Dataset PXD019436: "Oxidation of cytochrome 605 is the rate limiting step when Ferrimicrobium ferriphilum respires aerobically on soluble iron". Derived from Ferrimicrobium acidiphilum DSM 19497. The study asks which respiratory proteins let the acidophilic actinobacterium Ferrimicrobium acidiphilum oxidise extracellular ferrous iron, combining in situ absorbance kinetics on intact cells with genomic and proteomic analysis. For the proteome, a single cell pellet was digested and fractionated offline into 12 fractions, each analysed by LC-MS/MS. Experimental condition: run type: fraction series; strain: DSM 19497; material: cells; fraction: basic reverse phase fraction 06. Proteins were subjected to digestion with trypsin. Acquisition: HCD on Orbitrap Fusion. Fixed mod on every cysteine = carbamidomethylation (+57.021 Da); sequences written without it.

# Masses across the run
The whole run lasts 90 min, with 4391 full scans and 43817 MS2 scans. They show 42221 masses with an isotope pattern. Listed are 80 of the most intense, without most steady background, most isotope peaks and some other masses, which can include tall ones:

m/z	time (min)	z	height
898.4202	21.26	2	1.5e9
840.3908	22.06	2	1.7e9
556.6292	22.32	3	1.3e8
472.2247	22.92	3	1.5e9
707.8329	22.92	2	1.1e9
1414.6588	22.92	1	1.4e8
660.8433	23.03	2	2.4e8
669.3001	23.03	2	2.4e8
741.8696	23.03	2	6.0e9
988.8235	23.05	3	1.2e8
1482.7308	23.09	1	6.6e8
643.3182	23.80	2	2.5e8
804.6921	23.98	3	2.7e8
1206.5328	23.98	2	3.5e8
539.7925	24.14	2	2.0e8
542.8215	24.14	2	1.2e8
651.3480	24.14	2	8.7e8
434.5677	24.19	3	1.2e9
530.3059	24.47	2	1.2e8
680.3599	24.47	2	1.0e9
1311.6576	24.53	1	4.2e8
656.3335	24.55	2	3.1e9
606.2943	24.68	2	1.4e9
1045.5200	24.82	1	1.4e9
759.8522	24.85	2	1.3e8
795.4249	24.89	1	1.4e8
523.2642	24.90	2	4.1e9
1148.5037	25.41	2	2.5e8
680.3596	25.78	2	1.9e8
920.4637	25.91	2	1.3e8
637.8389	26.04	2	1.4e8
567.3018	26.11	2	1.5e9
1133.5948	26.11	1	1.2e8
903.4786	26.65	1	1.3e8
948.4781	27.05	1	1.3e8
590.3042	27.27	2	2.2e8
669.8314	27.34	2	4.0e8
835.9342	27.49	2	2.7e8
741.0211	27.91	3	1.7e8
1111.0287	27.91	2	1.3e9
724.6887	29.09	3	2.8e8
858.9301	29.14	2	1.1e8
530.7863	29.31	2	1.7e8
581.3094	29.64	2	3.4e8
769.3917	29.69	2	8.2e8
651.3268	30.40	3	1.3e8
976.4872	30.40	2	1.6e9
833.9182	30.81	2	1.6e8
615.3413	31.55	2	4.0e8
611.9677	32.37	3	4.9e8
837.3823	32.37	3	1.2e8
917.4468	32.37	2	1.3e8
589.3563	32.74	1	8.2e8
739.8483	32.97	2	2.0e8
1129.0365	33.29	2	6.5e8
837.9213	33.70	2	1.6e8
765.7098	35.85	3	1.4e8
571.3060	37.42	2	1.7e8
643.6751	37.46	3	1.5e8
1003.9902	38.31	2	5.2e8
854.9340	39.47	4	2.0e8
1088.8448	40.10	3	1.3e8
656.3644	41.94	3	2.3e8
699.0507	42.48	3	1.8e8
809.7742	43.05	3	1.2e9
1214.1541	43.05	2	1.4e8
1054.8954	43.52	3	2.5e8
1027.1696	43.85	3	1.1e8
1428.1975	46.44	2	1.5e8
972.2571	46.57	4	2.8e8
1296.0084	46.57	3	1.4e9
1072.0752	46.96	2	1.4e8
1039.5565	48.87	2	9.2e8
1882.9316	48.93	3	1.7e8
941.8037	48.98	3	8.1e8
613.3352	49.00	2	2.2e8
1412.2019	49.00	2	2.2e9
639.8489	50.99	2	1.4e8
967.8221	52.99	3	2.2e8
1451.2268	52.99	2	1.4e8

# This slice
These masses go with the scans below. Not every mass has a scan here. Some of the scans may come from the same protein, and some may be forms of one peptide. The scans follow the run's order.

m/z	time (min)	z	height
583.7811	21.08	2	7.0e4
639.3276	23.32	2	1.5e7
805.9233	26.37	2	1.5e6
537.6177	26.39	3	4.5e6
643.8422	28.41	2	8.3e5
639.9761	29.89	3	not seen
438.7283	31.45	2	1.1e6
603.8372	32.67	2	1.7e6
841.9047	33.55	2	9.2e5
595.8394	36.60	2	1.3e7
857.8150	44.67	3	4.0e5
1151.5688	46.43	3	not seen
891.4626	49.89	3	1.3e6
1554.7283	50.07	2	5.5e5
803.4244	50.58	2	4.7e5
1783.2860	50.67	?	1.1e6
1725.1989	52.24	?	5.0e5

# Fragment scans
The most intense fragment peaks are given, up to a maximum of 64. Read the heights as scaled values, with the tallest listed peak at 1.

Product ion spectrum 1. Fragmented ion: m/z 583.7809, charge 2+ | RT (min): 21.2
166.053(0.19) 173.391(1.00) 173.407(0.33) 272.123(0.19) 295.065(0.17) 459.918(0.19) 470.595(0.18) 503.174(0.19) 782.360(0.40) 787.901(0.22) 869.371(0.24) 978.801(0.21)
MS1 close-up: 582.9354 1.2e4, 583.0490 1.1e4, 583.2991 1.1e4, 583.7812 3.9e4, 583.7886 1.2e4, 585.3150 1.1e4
Putative IDs: {"AAEIGAQTM(ox)MK": "very low", "AAEIGAQTMM(ox)K": "very low"}
Localization is not certain.
Source protein: Uridylate kinase (pyrH, A0A0D8FYI8), if the peptide is right
Peak assignments for the leading candidate:
  782.360 y7
  272.123 b3 +AAE

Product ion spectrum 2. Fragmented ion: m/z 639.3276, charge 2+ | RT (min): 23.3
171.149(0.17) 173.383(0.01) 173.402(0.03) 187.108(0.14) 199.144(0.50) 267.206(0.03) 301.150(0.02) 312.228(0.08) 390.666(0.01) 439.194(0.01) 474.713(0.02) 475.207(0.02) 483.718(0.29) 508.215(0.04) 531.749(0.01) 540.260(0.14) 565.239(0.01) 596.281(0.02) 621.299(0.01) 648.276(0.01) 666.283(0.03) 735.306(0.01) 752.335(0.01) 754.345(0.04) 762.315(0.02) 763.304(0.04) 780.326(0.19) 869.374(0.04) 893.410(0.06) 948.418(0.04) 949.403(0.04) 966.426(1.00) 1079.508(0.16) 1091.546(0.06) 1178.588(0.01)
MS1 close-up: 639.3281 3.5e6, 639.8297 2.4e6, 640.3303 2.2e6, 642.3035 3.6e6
Putative IDs: {"VVIPDSAHGTNPA": "high"}
Source protein: glycine dehydrogenase (aminomethyl-transferring) (gcvPB, A0A0D8FXH1)
Peak assignments:
  187.108 y2 +PA
  301.150 y3 +N
  596.281 y6 +HGT
  754.345 y8 +SA
  869.374 y9 +D
  966.426 y10 +P
  483.718 y10^2+
  1079.508 y11 +I
  540.260 y11^2+
  1178.588 y12 +V
  199.144 b2 +VV
  312.228 b3 +I
  1091.546 b11
  948.418 y10-H2O
  949.403 y10-NH3
  474.713 y10-H2O^2+
  475.207 y10-NH3^2+
  531.749 y11-NH3^2+
  171.149 a2
  508.215 internal PDSAH
  565.239 internal PDSAHG

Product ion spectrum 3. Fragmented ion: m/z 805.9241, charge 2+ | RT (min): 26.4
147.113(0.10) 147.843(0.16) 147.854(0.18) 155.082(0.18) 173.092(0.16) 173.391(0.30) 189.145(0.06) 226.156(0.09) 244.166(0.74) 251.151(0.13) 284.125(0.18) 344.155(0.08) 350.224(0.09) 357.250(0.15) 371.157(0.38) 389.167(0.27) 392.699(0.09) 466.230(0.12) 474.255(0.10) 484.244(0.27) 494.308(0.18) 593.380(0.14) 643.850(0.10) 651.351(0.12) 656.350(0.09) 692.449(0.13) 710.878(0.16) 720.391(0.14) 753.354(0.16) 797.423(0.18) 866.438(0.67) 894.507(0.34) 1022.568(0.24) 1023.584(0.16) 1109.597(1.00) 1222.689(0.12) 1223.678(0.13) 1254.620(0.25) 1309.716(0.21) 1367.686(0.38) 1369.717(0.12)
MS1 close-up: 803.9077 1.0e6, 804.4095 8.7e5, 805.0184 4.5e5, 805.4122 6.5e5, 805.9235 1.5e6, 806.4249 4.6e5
Putative IDs: {"ATESISQSDVVHIPK": "high"}
Source protein: Hyaluronan synthase (hyaD1, A0A0D8FVD0)
Peak assignments:
  147.113 y1 +K
  244.166 y2 +P
  357.250 y3 +I
  494.308 y4 +H
  593.380 y5 +V
  692.449 y6 +V
  894.507 y8 +SD
  1022.568 y9 +Q
  1109.597 y10 +S
  1222.689 y11 +I
  1309.716 y12 +S
  173.092 b2 +AT
  389.167 b4 +ES
  1367.686 b13
  226.156 y2-H2O
  710.878 y13-H2O^2+
  155.082 b2-H2O
  284.125 b3-H2O
  371.157 b4-H2O
  484.244 b5-H2O
  251.151 internal HI

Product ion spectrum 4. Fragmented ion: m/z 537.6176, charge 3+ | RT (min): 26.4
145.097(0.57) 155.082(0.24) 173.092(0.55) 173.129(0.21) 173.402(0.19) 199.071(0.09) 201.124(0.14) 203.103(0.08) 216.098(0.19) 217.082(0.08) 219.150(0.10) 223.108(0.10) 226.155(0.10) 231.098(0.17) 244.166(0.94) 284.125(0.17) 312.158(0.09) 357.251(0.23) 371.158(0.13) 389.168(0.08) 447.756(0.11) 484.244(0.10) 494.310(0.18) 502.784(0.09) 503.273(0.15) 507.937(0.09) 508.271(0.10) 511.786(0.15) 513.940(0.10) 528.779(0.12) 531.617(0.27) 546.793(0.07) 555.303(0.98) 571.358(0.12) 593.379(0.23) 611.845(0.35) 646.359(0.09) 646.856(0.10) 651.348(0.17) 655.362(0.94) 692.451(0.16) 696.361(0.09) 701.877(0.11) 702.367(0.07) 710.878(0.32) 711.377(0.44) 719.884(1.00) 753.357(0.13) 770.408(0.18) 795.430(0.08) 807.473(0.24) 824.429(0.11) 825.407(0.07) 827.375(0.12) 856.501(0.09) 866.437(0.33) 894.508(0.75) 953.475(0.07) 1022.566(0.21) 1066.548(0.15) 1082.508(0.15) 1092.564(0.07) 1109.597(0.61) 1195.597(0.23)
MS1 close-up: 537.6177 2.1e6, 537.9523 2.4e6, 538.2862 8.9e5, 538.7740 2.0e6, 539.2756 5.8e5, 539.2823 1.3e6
The same neutral mass as scan 3, in a different charge state and at about the same time. Shared peaks include scan 3's y2, y3, y4, y5, y6, y8, y9 and y10.
Putative IDs: {"ATESISQSDVVHIPK": "high"}
Source protein: Hyaluronan synthase (hyaD1, A0A0D8FVD0)
Peak assignments:
  244.166 y2 +PK
  357.251 y3 +I
  494.310 y4 +H
  593.379 y5 +V
  692.451 y6 +V
  807.473 y7 +D
  894.508 y8 +S
  447.756 y8^2+
  1022.566 y9 +Q
  511.786 y9^2+
  1109.597 y10 +S
  555.303 y10^2+
  611.845 y11^2+ +I
  655.362 y12^2+ +S
  719.884 y13^2+ +E
  770.408 y14^2+ +T
  513.940 y14^3+
  173.092 b2 +AT
  389.168 b4 +ES
  226.155 y2-H2O
  502.784 y9-H2O^2+
  503.273 y9-NH3^2+
  1092.564 y10-NH3
  546.793 y10-NH3^2+
  646.359 y12-H2O^2+
  710.878 y13-H2O^2+
  155.082 b2-H2O
  284.125 b3-H2O
  371.158 b4-H2O
  484.244 b5-H2O
  145.097 a2
  531.617 precursor-H2O^3+
  173.129 internal SI-CO
  199.071 internal ES-H2O
  201.124 internal SI
  203.103 internal TE-CO
  216.098 internal SQ
  217.082 internal ES
  231.098 internal TE
  646.856 y12-H2O^2+ M+1
  711.377 y13-H2O^2+ M+1

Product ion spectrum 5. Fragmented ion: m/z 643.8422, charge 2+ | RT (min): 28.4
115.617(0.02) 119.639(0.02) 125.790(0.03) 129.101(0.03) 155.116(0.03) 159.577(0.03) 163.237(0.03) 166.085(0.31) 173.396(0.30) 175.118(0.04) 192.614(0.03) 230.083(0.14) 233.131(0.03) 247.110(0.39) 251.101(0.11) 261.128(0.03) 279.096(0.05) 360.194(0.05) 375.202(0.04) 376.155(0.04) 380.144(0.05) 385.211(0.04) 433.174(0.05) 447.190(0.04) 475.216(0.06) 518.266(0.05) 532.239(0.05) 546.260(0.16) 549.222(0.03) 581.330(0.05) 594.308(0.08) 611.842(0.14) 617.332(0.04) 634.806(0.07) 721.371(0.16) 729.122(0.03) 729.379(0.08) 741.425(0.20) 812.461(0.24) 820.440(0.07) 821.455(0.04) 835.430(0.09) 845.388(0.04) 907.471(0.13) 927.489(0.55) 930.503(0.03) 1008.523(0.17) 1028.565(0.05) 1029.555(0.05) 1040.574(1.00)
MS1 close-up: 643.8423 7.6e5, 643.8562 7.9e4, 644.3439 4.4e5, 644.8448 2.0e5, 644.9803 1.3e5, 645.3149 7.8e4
Putative IDs: {"VM(ox)IDAVPVAAER": "high"}
Source protein: Folylpolyglutamate synthase (fgs, A0A0D8FXS4)
Peak assignments:
  175.118 y1 +R
  375.202 y3 +AE
  741.425 y7
  812.461 y8 +A
  927.489 y9 +D
  1040.574 y10 +I
  594.308 y11^2+ +M(ox)
  247.110 b2 +VM(ox)
  360.194 b3 +I
  475.216 b4 +D
  546.260 b5 +A
  581.330 b6-CH4SO
  518.266 a5
  611.842 precursor-CH4SO^2+
  233.131 internal M(ox)I-CO
  261.128 internal M(ox)I
  376.155 internal M(ox)ID
  447.190 internal M(ox)IDA

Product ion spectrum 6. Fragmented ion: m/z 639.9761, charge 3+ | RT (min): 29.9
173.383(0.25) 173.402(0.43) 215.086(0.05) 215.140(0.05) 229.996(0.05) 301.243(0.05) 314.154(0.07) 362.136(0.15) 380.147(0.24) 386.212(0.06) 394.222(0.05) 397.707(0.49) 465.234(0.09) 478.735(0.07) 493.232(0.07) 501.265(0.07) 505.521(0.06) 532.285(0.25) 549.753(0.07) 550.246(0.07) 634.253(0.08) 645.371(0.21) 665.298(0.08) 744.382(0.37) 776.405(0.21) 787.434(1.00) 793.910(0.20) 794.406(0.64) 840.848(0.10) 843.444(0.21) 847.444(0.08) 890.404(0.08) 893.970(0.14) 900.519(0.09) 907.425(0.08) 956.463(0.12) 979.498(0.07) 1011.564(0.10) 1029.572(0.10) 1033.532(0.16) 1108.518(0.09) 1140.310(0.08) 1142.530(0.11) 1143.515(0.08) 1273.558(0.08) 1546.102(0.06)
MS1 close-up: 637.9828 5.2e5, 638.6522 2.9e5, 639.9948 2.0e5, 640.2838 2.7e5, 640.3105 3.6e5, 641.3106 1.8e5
Putative IDs: {"QVHLYEDGEAMIQQTR": "fairly high"}
Source protein: Aspartyl/glutamyl-tRNA(Asn/Gln) amidotransferase subunit B (gatB, A0A0D8FYL8)
Peak assignments:
  532.285 y4
  645.371 y5 +I
  776.405 y6 +M
  847.444 y7 +A
  1142.530 b10
  1273.558 b11 +M
  386.212 y3-H2O

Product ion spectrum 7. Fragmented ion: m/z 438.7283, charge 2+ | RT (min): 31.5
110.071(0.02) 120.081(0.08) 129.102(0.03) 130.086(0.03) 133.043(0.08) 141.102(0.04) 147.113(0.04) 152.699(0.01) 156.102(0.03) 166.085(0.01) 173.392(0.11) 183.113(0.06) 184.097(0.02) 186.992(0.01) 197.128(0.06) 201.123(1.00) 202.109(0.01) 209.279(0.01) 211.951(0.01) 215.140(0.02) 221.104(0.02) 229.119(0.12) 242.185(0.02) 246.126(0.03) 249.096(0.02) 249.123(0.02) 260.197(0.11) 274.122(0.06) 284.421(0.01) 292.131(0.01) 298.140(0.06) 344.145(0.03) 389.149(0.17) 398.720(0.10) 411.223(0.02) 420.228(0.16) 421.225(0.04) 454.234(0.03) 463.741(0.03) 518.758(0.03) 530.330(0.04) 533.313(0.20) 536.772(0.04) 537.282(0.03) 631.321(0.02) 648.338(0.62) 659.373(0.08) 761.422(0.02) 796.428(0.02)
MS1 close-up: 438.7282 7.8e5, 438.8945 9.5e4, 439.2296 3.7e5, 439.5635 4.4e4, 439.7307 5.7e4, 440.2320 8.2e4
Putative IDs: {"DLDLCLK": "high"}
Source protein: Hyaluronan synthase (hyaD1, A0A0D8FVD0)
Peak assignments:
  147.113 y1 +K
  260.197 y2 +L
  420.228 y3 +C
  533.313 y4 +L
  648.338 y5 +D
  761.422 y6 +L
  229.119 b2 +DL
  344.145 b3 +D
  129.102 y1-H2O
  130.086 y1-NH3
  242.185 y2-H2O
  201.123 a2
  246.126 internal LC-CO
  274.122 internal LC
  389.149 internal DLC
  133.043 immonium C(cam)

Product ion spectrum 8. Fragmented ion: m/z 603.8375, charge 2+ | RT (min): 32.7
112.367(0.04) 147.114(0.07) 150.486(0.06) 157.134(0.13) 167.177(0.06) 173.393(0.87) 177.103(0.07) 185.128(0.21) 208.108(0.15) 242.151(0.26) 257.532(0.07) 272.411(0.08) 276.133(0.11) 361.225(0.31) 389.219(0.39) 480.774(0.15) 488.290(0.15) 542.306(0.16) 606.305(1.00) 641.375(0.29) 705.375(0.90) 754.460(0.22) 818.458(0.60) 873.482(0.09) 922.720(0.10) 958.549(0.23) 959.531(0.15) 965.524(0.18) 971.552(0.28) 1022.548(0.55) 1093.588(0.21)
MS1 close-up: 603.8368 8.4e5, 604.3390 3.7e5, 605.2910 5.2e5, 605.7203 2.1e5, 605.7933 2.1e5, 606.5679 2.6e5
Putative IDs: {"IAGFLVGQVM(ox)R": "high"}
Source protein: Aspartyl/glutamyl-tRNA(Asn/Gln) amidotransferase subunit B (gatB, A0A0D8FYL8)
Peak assignments:
  606.305 y5
  705.375 y6 +V
  818.458 y7 +L
  965.524 y8 +F
  1022.548 y9 +G
  1093.588 y10 +A
  185.128 b2 +IA
  242.151 b3 +G
  389.219 b4 +F
  542.306 y5-CH4SO
  641.375 y6-CH4SO
  754.460 y7-CH4SO
  958.549 y9-CH4SO
  157.134 a2
  361.225 a4
  276.133 internal AGF

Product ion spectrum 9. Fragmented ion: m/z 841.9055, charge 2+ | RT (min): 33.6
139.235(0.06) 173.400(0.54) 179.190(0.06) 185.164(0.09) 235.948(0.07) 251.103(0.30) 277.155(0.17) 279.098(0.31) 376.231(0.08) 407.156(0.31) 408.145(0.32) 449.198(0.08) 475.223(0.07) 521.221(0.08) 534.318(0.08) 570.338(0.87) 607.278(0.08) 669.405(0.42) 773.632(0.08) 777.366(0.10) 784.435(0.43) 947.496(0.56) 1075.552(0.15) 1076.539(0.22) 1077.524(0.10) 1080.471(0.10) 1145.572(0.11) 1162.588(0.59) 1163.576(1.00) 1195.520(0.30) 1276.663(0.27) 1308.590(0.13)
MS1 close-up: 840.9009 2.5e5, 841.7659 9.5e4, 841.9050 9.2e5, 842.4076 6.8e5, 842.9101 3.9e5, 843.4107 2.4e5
Putative IDs: {"DYQISQ(deam)YDVPINAR": "fairly high"}
Source protein: Aspartyl/glutamyl-tRNA(Asn/Gln) amidotransferase subunit B (gatB, A0A0D8FYL8)
Peak assignments:
  570.338 y5
  669.405 y6 +V
  784.435 y7 +D
  947.496 y8 +Y
  1076.539 y9 +Q(deam)
  1163.576 y10 +S
  1276.663 y11 +I
  279.098 b2 +DY
  407.156 b3 +Q
  607.278 b5 +IS
  1145.572 y10-H2O
  251.103 a2
  475.223 internal YDVP

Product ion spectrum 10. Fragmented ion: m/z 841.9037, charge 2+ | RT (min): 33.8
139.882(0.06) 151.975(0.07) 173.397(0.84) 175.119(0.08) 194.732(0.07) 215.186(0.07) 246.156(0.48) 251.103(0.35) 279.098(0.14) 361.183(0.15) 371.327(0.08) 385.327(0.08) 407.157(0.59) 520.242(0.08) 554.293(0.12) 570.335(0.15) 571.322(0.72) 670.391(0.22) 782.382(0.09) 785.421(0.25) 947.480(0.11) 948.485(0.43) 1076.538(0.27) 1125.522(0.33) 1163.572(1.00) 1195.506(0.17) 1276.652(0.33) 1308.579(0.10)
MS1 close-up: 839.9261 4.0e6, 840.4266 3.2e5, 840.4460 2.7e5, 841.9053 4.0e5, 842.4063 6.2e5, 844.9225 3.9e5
Same precursor as scan 9 and at about the same time. A modification may sit on another residue here, which would move the fragments between the two sites. Shared peaks include scan 9's b2, b3, y9, y10 and y11.
Putative IDs: {"DYQISQYDVPIN(deam)AR": "high"}
Source protein: Aspartyl/glutamyl-tRNA(Asn/Gln) amidotransferase subunit B (gatB, A0A0D8FYL8)
Peak assignments:
  175.119 y1 +R
  246.156 y2 +A
  361.183 y3 +N(deam)
  571.322 y5 +PI
  670.391 y6 +V
  785.421 y7 +D
  948.485 y8 +Y
  1076.538 y9 +Q
  1163.572 y10 +S
  1276.652 y11 +I
  279.098 b2 +DY
  407.157 b3 +Q
  520.242 b4 +I
  554.293 y5-NH3
  251.103 a2

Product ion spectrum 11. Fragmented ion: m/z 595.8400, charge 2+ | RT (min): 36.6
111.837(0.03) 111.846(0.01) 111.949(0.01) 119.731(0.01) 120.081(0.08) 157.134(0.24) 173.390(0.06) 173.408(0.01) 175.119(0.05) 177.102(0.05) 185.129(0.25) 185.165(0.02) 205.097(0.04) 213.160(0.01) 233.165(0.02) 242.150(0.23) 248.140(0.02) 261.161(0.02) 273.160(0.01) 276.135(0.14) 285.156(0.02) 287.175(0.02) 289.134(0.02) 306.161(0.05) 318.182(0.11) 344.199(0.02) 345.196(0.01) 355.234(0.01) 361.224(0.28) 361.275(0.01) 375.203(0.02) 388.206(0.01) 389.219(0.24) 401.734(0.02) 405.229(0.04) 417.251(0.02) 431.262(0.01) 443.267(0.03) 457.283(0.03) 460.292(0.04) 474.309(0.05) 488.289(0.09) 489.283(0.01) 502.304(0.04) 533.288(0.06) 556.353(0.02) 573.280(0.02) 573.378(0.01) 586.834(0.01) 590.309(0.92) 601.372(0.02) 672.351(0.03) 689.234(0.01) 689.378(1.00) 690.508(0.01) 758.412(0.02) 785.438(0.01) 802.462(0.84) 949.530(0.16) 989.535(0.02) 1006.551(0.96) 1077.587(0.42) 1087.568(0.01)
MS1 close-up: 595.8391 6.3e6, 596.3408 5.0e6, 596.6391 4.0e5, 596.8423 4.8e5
Relative to scan 8, the neutral mass is about 15.99 Da lighter. Recurring here: scan 8's b2, b3 and b4. Moved by the same mass: that scan's y5 to 590.309, y6 to 689.378, y7 to 802.462, y8 to 949.530, y9 to 1006.551.
Putative IDs: {"IAGFLVGQVMR": "high"}
Source protein: Aspartyl/glutamyl-tRNA(Asn/Gln) amidotransferase subunit B (gatB, A0A0D8FYL8)
Peak assignments:
  175.119 y1 +R
  306.161 y2 +M
  405.229 y3 +V
  533.288 y4 +Q
  590.309 y5 +G
  689.378 y6 +V
  345.196 y6^2+
  802.462 y7 +L
  401.734 y7^2+
  949.530 y8 +F
  1006.551 y9 +G
  1077.587 y10 +A
  185.129 b2 +IA
  242.150 b3 +G
  389.219 b4 +F
  502.304 b5 +L
  601.372 b6 +V
  289.134 y2-NH3
  388.206 y3-NH3
  573.280 y5-NH3
  672.351 y6-NH3
  785.438 y7-NH3
  989.535 y9-NH3
  157.134 a2
  361.224 a4
  474.309 a5
  573.378 a6
  586.834 precursor-H2O^2+
  177.102 internal GF-CO
  185.165 internal LV-CO
  205.097 internal GF
  213.160 internal LV
  233.165 internal FL-CO
  261.161 internal FL
  276.135 internal AGF
  285.156 internal VGQ
  318.182 internal GFL
  417.251 internal GFLV
  120.081 immonium F

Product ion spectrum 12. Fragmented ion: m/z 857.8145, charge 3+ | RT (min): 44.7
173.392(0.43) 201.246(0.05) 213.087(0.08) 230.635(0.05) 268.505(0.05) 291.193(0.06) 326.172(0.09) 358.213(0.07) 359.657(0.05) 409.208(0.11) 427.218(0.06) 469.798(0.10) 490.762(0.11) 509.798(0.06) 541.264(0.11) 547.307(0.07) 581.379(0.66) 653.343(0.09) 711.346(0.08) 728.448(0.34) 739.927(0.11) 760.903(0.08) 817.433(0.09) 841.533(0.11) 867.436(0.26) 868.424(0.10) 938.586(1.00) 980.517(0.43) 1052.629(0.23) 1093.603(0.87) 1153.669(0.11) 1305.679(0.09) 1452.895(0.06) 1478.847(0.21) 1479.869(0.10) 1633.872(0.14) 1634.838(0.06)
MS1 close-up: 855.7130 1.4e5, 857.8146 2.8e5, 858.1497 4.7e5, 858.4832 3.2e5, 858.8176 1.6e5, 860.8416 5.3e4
Putative IDs: {"TGQSHTVGVLLPDLTNPLFPPIVR": "fairly high"}
Source protein: Ribose operon repressor (rbsR, A0A0D8FWG8)
Peak assignments:
  581.379 y5
  291.193 y5^2+
  728.448 y6 +F
  841.533 y7 +L
  938.586 y8 +P
  469.798 y8^2+
  1052.629 y9 +N
  1153.669 y10 +T
  1478.847 y13 +PDL
  739.927 y13^2+
  711.346 b7
  867.436 b9 +GV
  980.517 b10 +L
  490.762 b10^2+
  1093.603 b11 +L
  547.307 b11^2+
  1305.679 b13 +PD
  653.343 b13^2+
  1633.872 b16 +LTN
  817.433 b16^2+
  213.087 internal PD
  326.172 internal LPD
  358.213 internal PLF
  427.218 internal PDLT
  541.264 internal PDLTN

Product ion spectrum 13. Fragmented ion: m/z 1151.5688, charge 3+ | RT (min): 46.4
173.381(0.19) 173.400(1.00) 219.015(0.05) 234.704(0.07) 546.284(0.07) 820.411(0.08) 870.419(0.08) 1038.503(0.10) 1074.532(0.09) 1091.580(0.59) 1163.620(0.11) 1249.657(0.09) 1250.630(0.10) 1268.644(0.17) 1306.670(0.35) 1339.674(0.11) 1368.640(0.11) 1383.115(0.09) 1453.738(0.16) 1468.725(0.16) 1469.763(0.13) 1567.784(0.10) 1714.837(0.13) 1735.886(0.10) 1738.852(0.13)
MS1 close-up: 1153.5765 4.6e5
Putative IDs: unidentified

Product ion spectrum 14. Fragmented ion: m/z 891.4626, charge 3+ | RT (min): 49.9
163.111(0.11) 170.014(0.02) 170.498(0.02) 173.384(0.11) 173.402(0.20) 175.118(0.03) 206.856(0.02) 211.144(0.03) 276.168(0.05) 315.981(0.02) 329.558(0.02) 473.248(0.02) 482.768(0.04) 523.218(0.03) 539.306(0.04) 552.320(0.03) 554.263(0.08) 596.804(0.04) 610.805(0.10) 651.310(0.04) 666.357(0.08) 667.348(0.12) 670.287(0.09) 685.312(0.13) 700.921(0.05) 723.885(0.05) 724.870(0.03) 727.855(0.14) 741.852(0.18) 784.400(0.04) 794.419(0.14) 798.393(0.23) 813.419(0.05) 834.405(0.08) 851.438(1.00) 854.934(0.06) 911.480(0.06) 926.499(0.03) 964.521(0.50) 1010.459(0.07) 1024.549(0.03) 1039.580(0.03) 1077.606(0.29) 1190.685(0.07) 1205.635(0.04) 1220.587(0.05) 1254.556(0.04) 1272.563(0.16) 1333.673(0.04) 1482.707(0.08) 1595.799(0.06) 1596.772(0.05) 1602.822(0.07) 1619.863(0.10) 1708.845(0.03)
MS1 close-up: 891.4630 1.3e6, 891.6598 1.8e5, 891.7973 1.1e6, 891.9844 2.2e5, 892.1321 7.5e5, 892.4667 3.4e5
Putative IDs: {"FDPYFKPDFDPLLLLGQNYLTR": "high"}
Source protein: Hyaluronan synthase (hyaD1, A0A0D8FVD0)
Peak assignments:
  175.118 y1 +R
  276.168 y2 +T
  552.320 y4 +YL
  666.357 y5 +N
  794.419 y6 +Q
  851.438 y7 +G
  964.521 y8 +L
  482.768 y8^2+
  1077.606 y9 +L
  539.306 y9^2+
  1190.685 y10 +L
  700.921 y12^2+ +PL
  1205.635 y20^2+
  523.218 b4
  670.287 b5 +F
  798.393 b6 +K
  1010.459 b8 +PD
  1272.563 b10 +FD
  685.312 b11^2+ +P
  1482.707 b12 +L
  741.852 b12^2+
  1595.799 b13 +L
  1708.845 b14 +L
  854.934 b14^2+
  911.480 b15^2+ +L
  834.405 y7-NH3
  1254.556 b10-H2O
  211.144 internal PL

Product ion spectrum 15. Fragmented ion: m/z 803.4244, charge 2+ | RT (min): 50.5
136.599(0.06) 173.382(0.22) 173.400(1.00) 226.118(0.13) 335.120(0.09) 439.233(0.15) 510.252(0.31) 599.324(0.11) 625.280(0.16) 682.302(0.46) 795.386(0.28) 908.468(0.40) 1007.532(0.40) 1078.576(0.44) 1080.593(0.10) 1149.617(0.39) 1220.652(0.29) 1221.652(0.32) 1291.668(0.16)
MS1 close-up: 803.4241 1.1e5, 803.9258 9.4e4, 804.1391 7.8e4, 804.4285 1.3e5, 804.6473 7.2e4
Putative IDs: {"GSVAAAAAVLLGDMGFR": "high"}
Source protein: Folylpolyglutamate synthase (fgs, A0A0D8FXS4)
Peak assignments:
  510.252 y4
  625.280 y5 +D
  682.302 y6 +G
  795.386 y7 +L
  908.468 y8 +L
  1007.532 y9 +V
  1078.576 y10 +A
  1149.617 y11 +A
  1220.652 y12 +A
  599.324 b8
  226.118 b3-H2O
  439.233 b6-H2O
  1221.652 y12 M+1

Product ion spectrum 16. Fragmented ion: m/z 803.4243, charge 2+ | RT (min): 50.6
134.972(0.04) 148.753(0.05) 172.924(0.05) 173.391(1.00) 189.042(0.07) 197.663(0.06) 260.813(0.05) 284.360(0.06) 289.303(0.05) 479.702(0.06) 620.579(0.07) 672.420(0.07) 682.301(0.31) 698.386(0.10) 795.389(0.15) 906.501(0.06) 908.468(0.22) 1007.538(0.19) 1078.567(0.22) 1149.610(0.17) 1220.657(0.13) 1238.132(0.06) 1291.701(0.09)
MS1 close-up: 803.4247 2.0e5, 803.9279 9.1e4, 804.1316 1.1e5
The same precursor as scan 15 and at about the same time. The peaks in common include scan 15's y6, y7, y8, y9, y10, y11 and y12.
Putative IDs: {"GSVAAAAAVLLGDMGFR": "high"}
Source protein: Folylpolyglutamate synthase (fgs, A0A0D8FXS4)
Peak assignments:
  682.301 y6
  795.389 y7 +L
  908.468 y8 +L
  1007.538 y9 +V
  1078.567 y10 +A
  1149.610 y11 +A
  1220.657 y12 +A
  1291.701 y13 +A
  698.386 b9

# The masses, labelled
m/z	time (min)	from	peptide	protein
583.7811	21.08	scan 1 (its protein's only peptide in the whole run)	AAEIGAQTM(ox)MK (only a guess)	pyrH, if the peptide is right (rests on one peptide)
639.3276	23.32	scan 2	VVIPDSAHGTNPA	gcvPB
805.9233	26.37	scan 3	ATESISQSDVVHIPK	hyaD1
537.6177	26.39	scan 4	ATESISQSDVVHIPK	hyaD1
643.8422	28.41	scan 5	VM(ox)IDAVPVAAER	fgs
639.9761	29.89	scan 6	QVHLYEDGEAMIQQTR	gatB
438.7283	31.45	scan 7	DLDLCLK	hyaD1
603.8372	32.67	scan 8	IAGFLVGQVM(ox)R	gatB
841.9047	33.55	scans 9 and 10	DYQISQYDVPIN(deam)AR	gatB
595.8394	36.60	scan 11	IAGFLVGQVMR	gatB
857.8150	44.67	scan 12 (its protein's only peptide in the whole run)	TGQSHTVGVLLPDLTNPLFPPIVR	rbsR (rests on one peptide)
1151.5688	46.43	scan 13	unknown	-
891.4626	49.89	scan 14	FDPYFKPDFDPLLLLGQNYLTR	hyaD1
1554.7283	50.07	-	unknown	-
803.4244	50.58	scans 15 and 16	GSVAAAAAVLLGDMGFR	fgs
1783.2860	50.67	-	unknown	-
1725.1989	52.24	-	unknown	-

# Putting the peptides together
- Scans 3, 4, 7 and 14: 3 peptides of Hyaluronan synthase (hyaD1, A0A0D8FVD0). These scans cover residues 254-275, 306-320 and 571-577 of its 791 residues.
- Scans 5, 15 and 16: 2 peptides of Folylpolyglutamate synthase (fgs, A0A0D8FXS4). These scans cover residues 53-69 and 85-96 of its 427 residues.
- Scans 6, 8, 9, 10 and 11: 3 peptides of Aspartyl/glutamyl-tRNA(Asn/Gln) amidotransferase subunit B (gatB, A0A0D8FYL8). These scans cover residues 98-111, 245-260 and 450-460 of its 487 residues.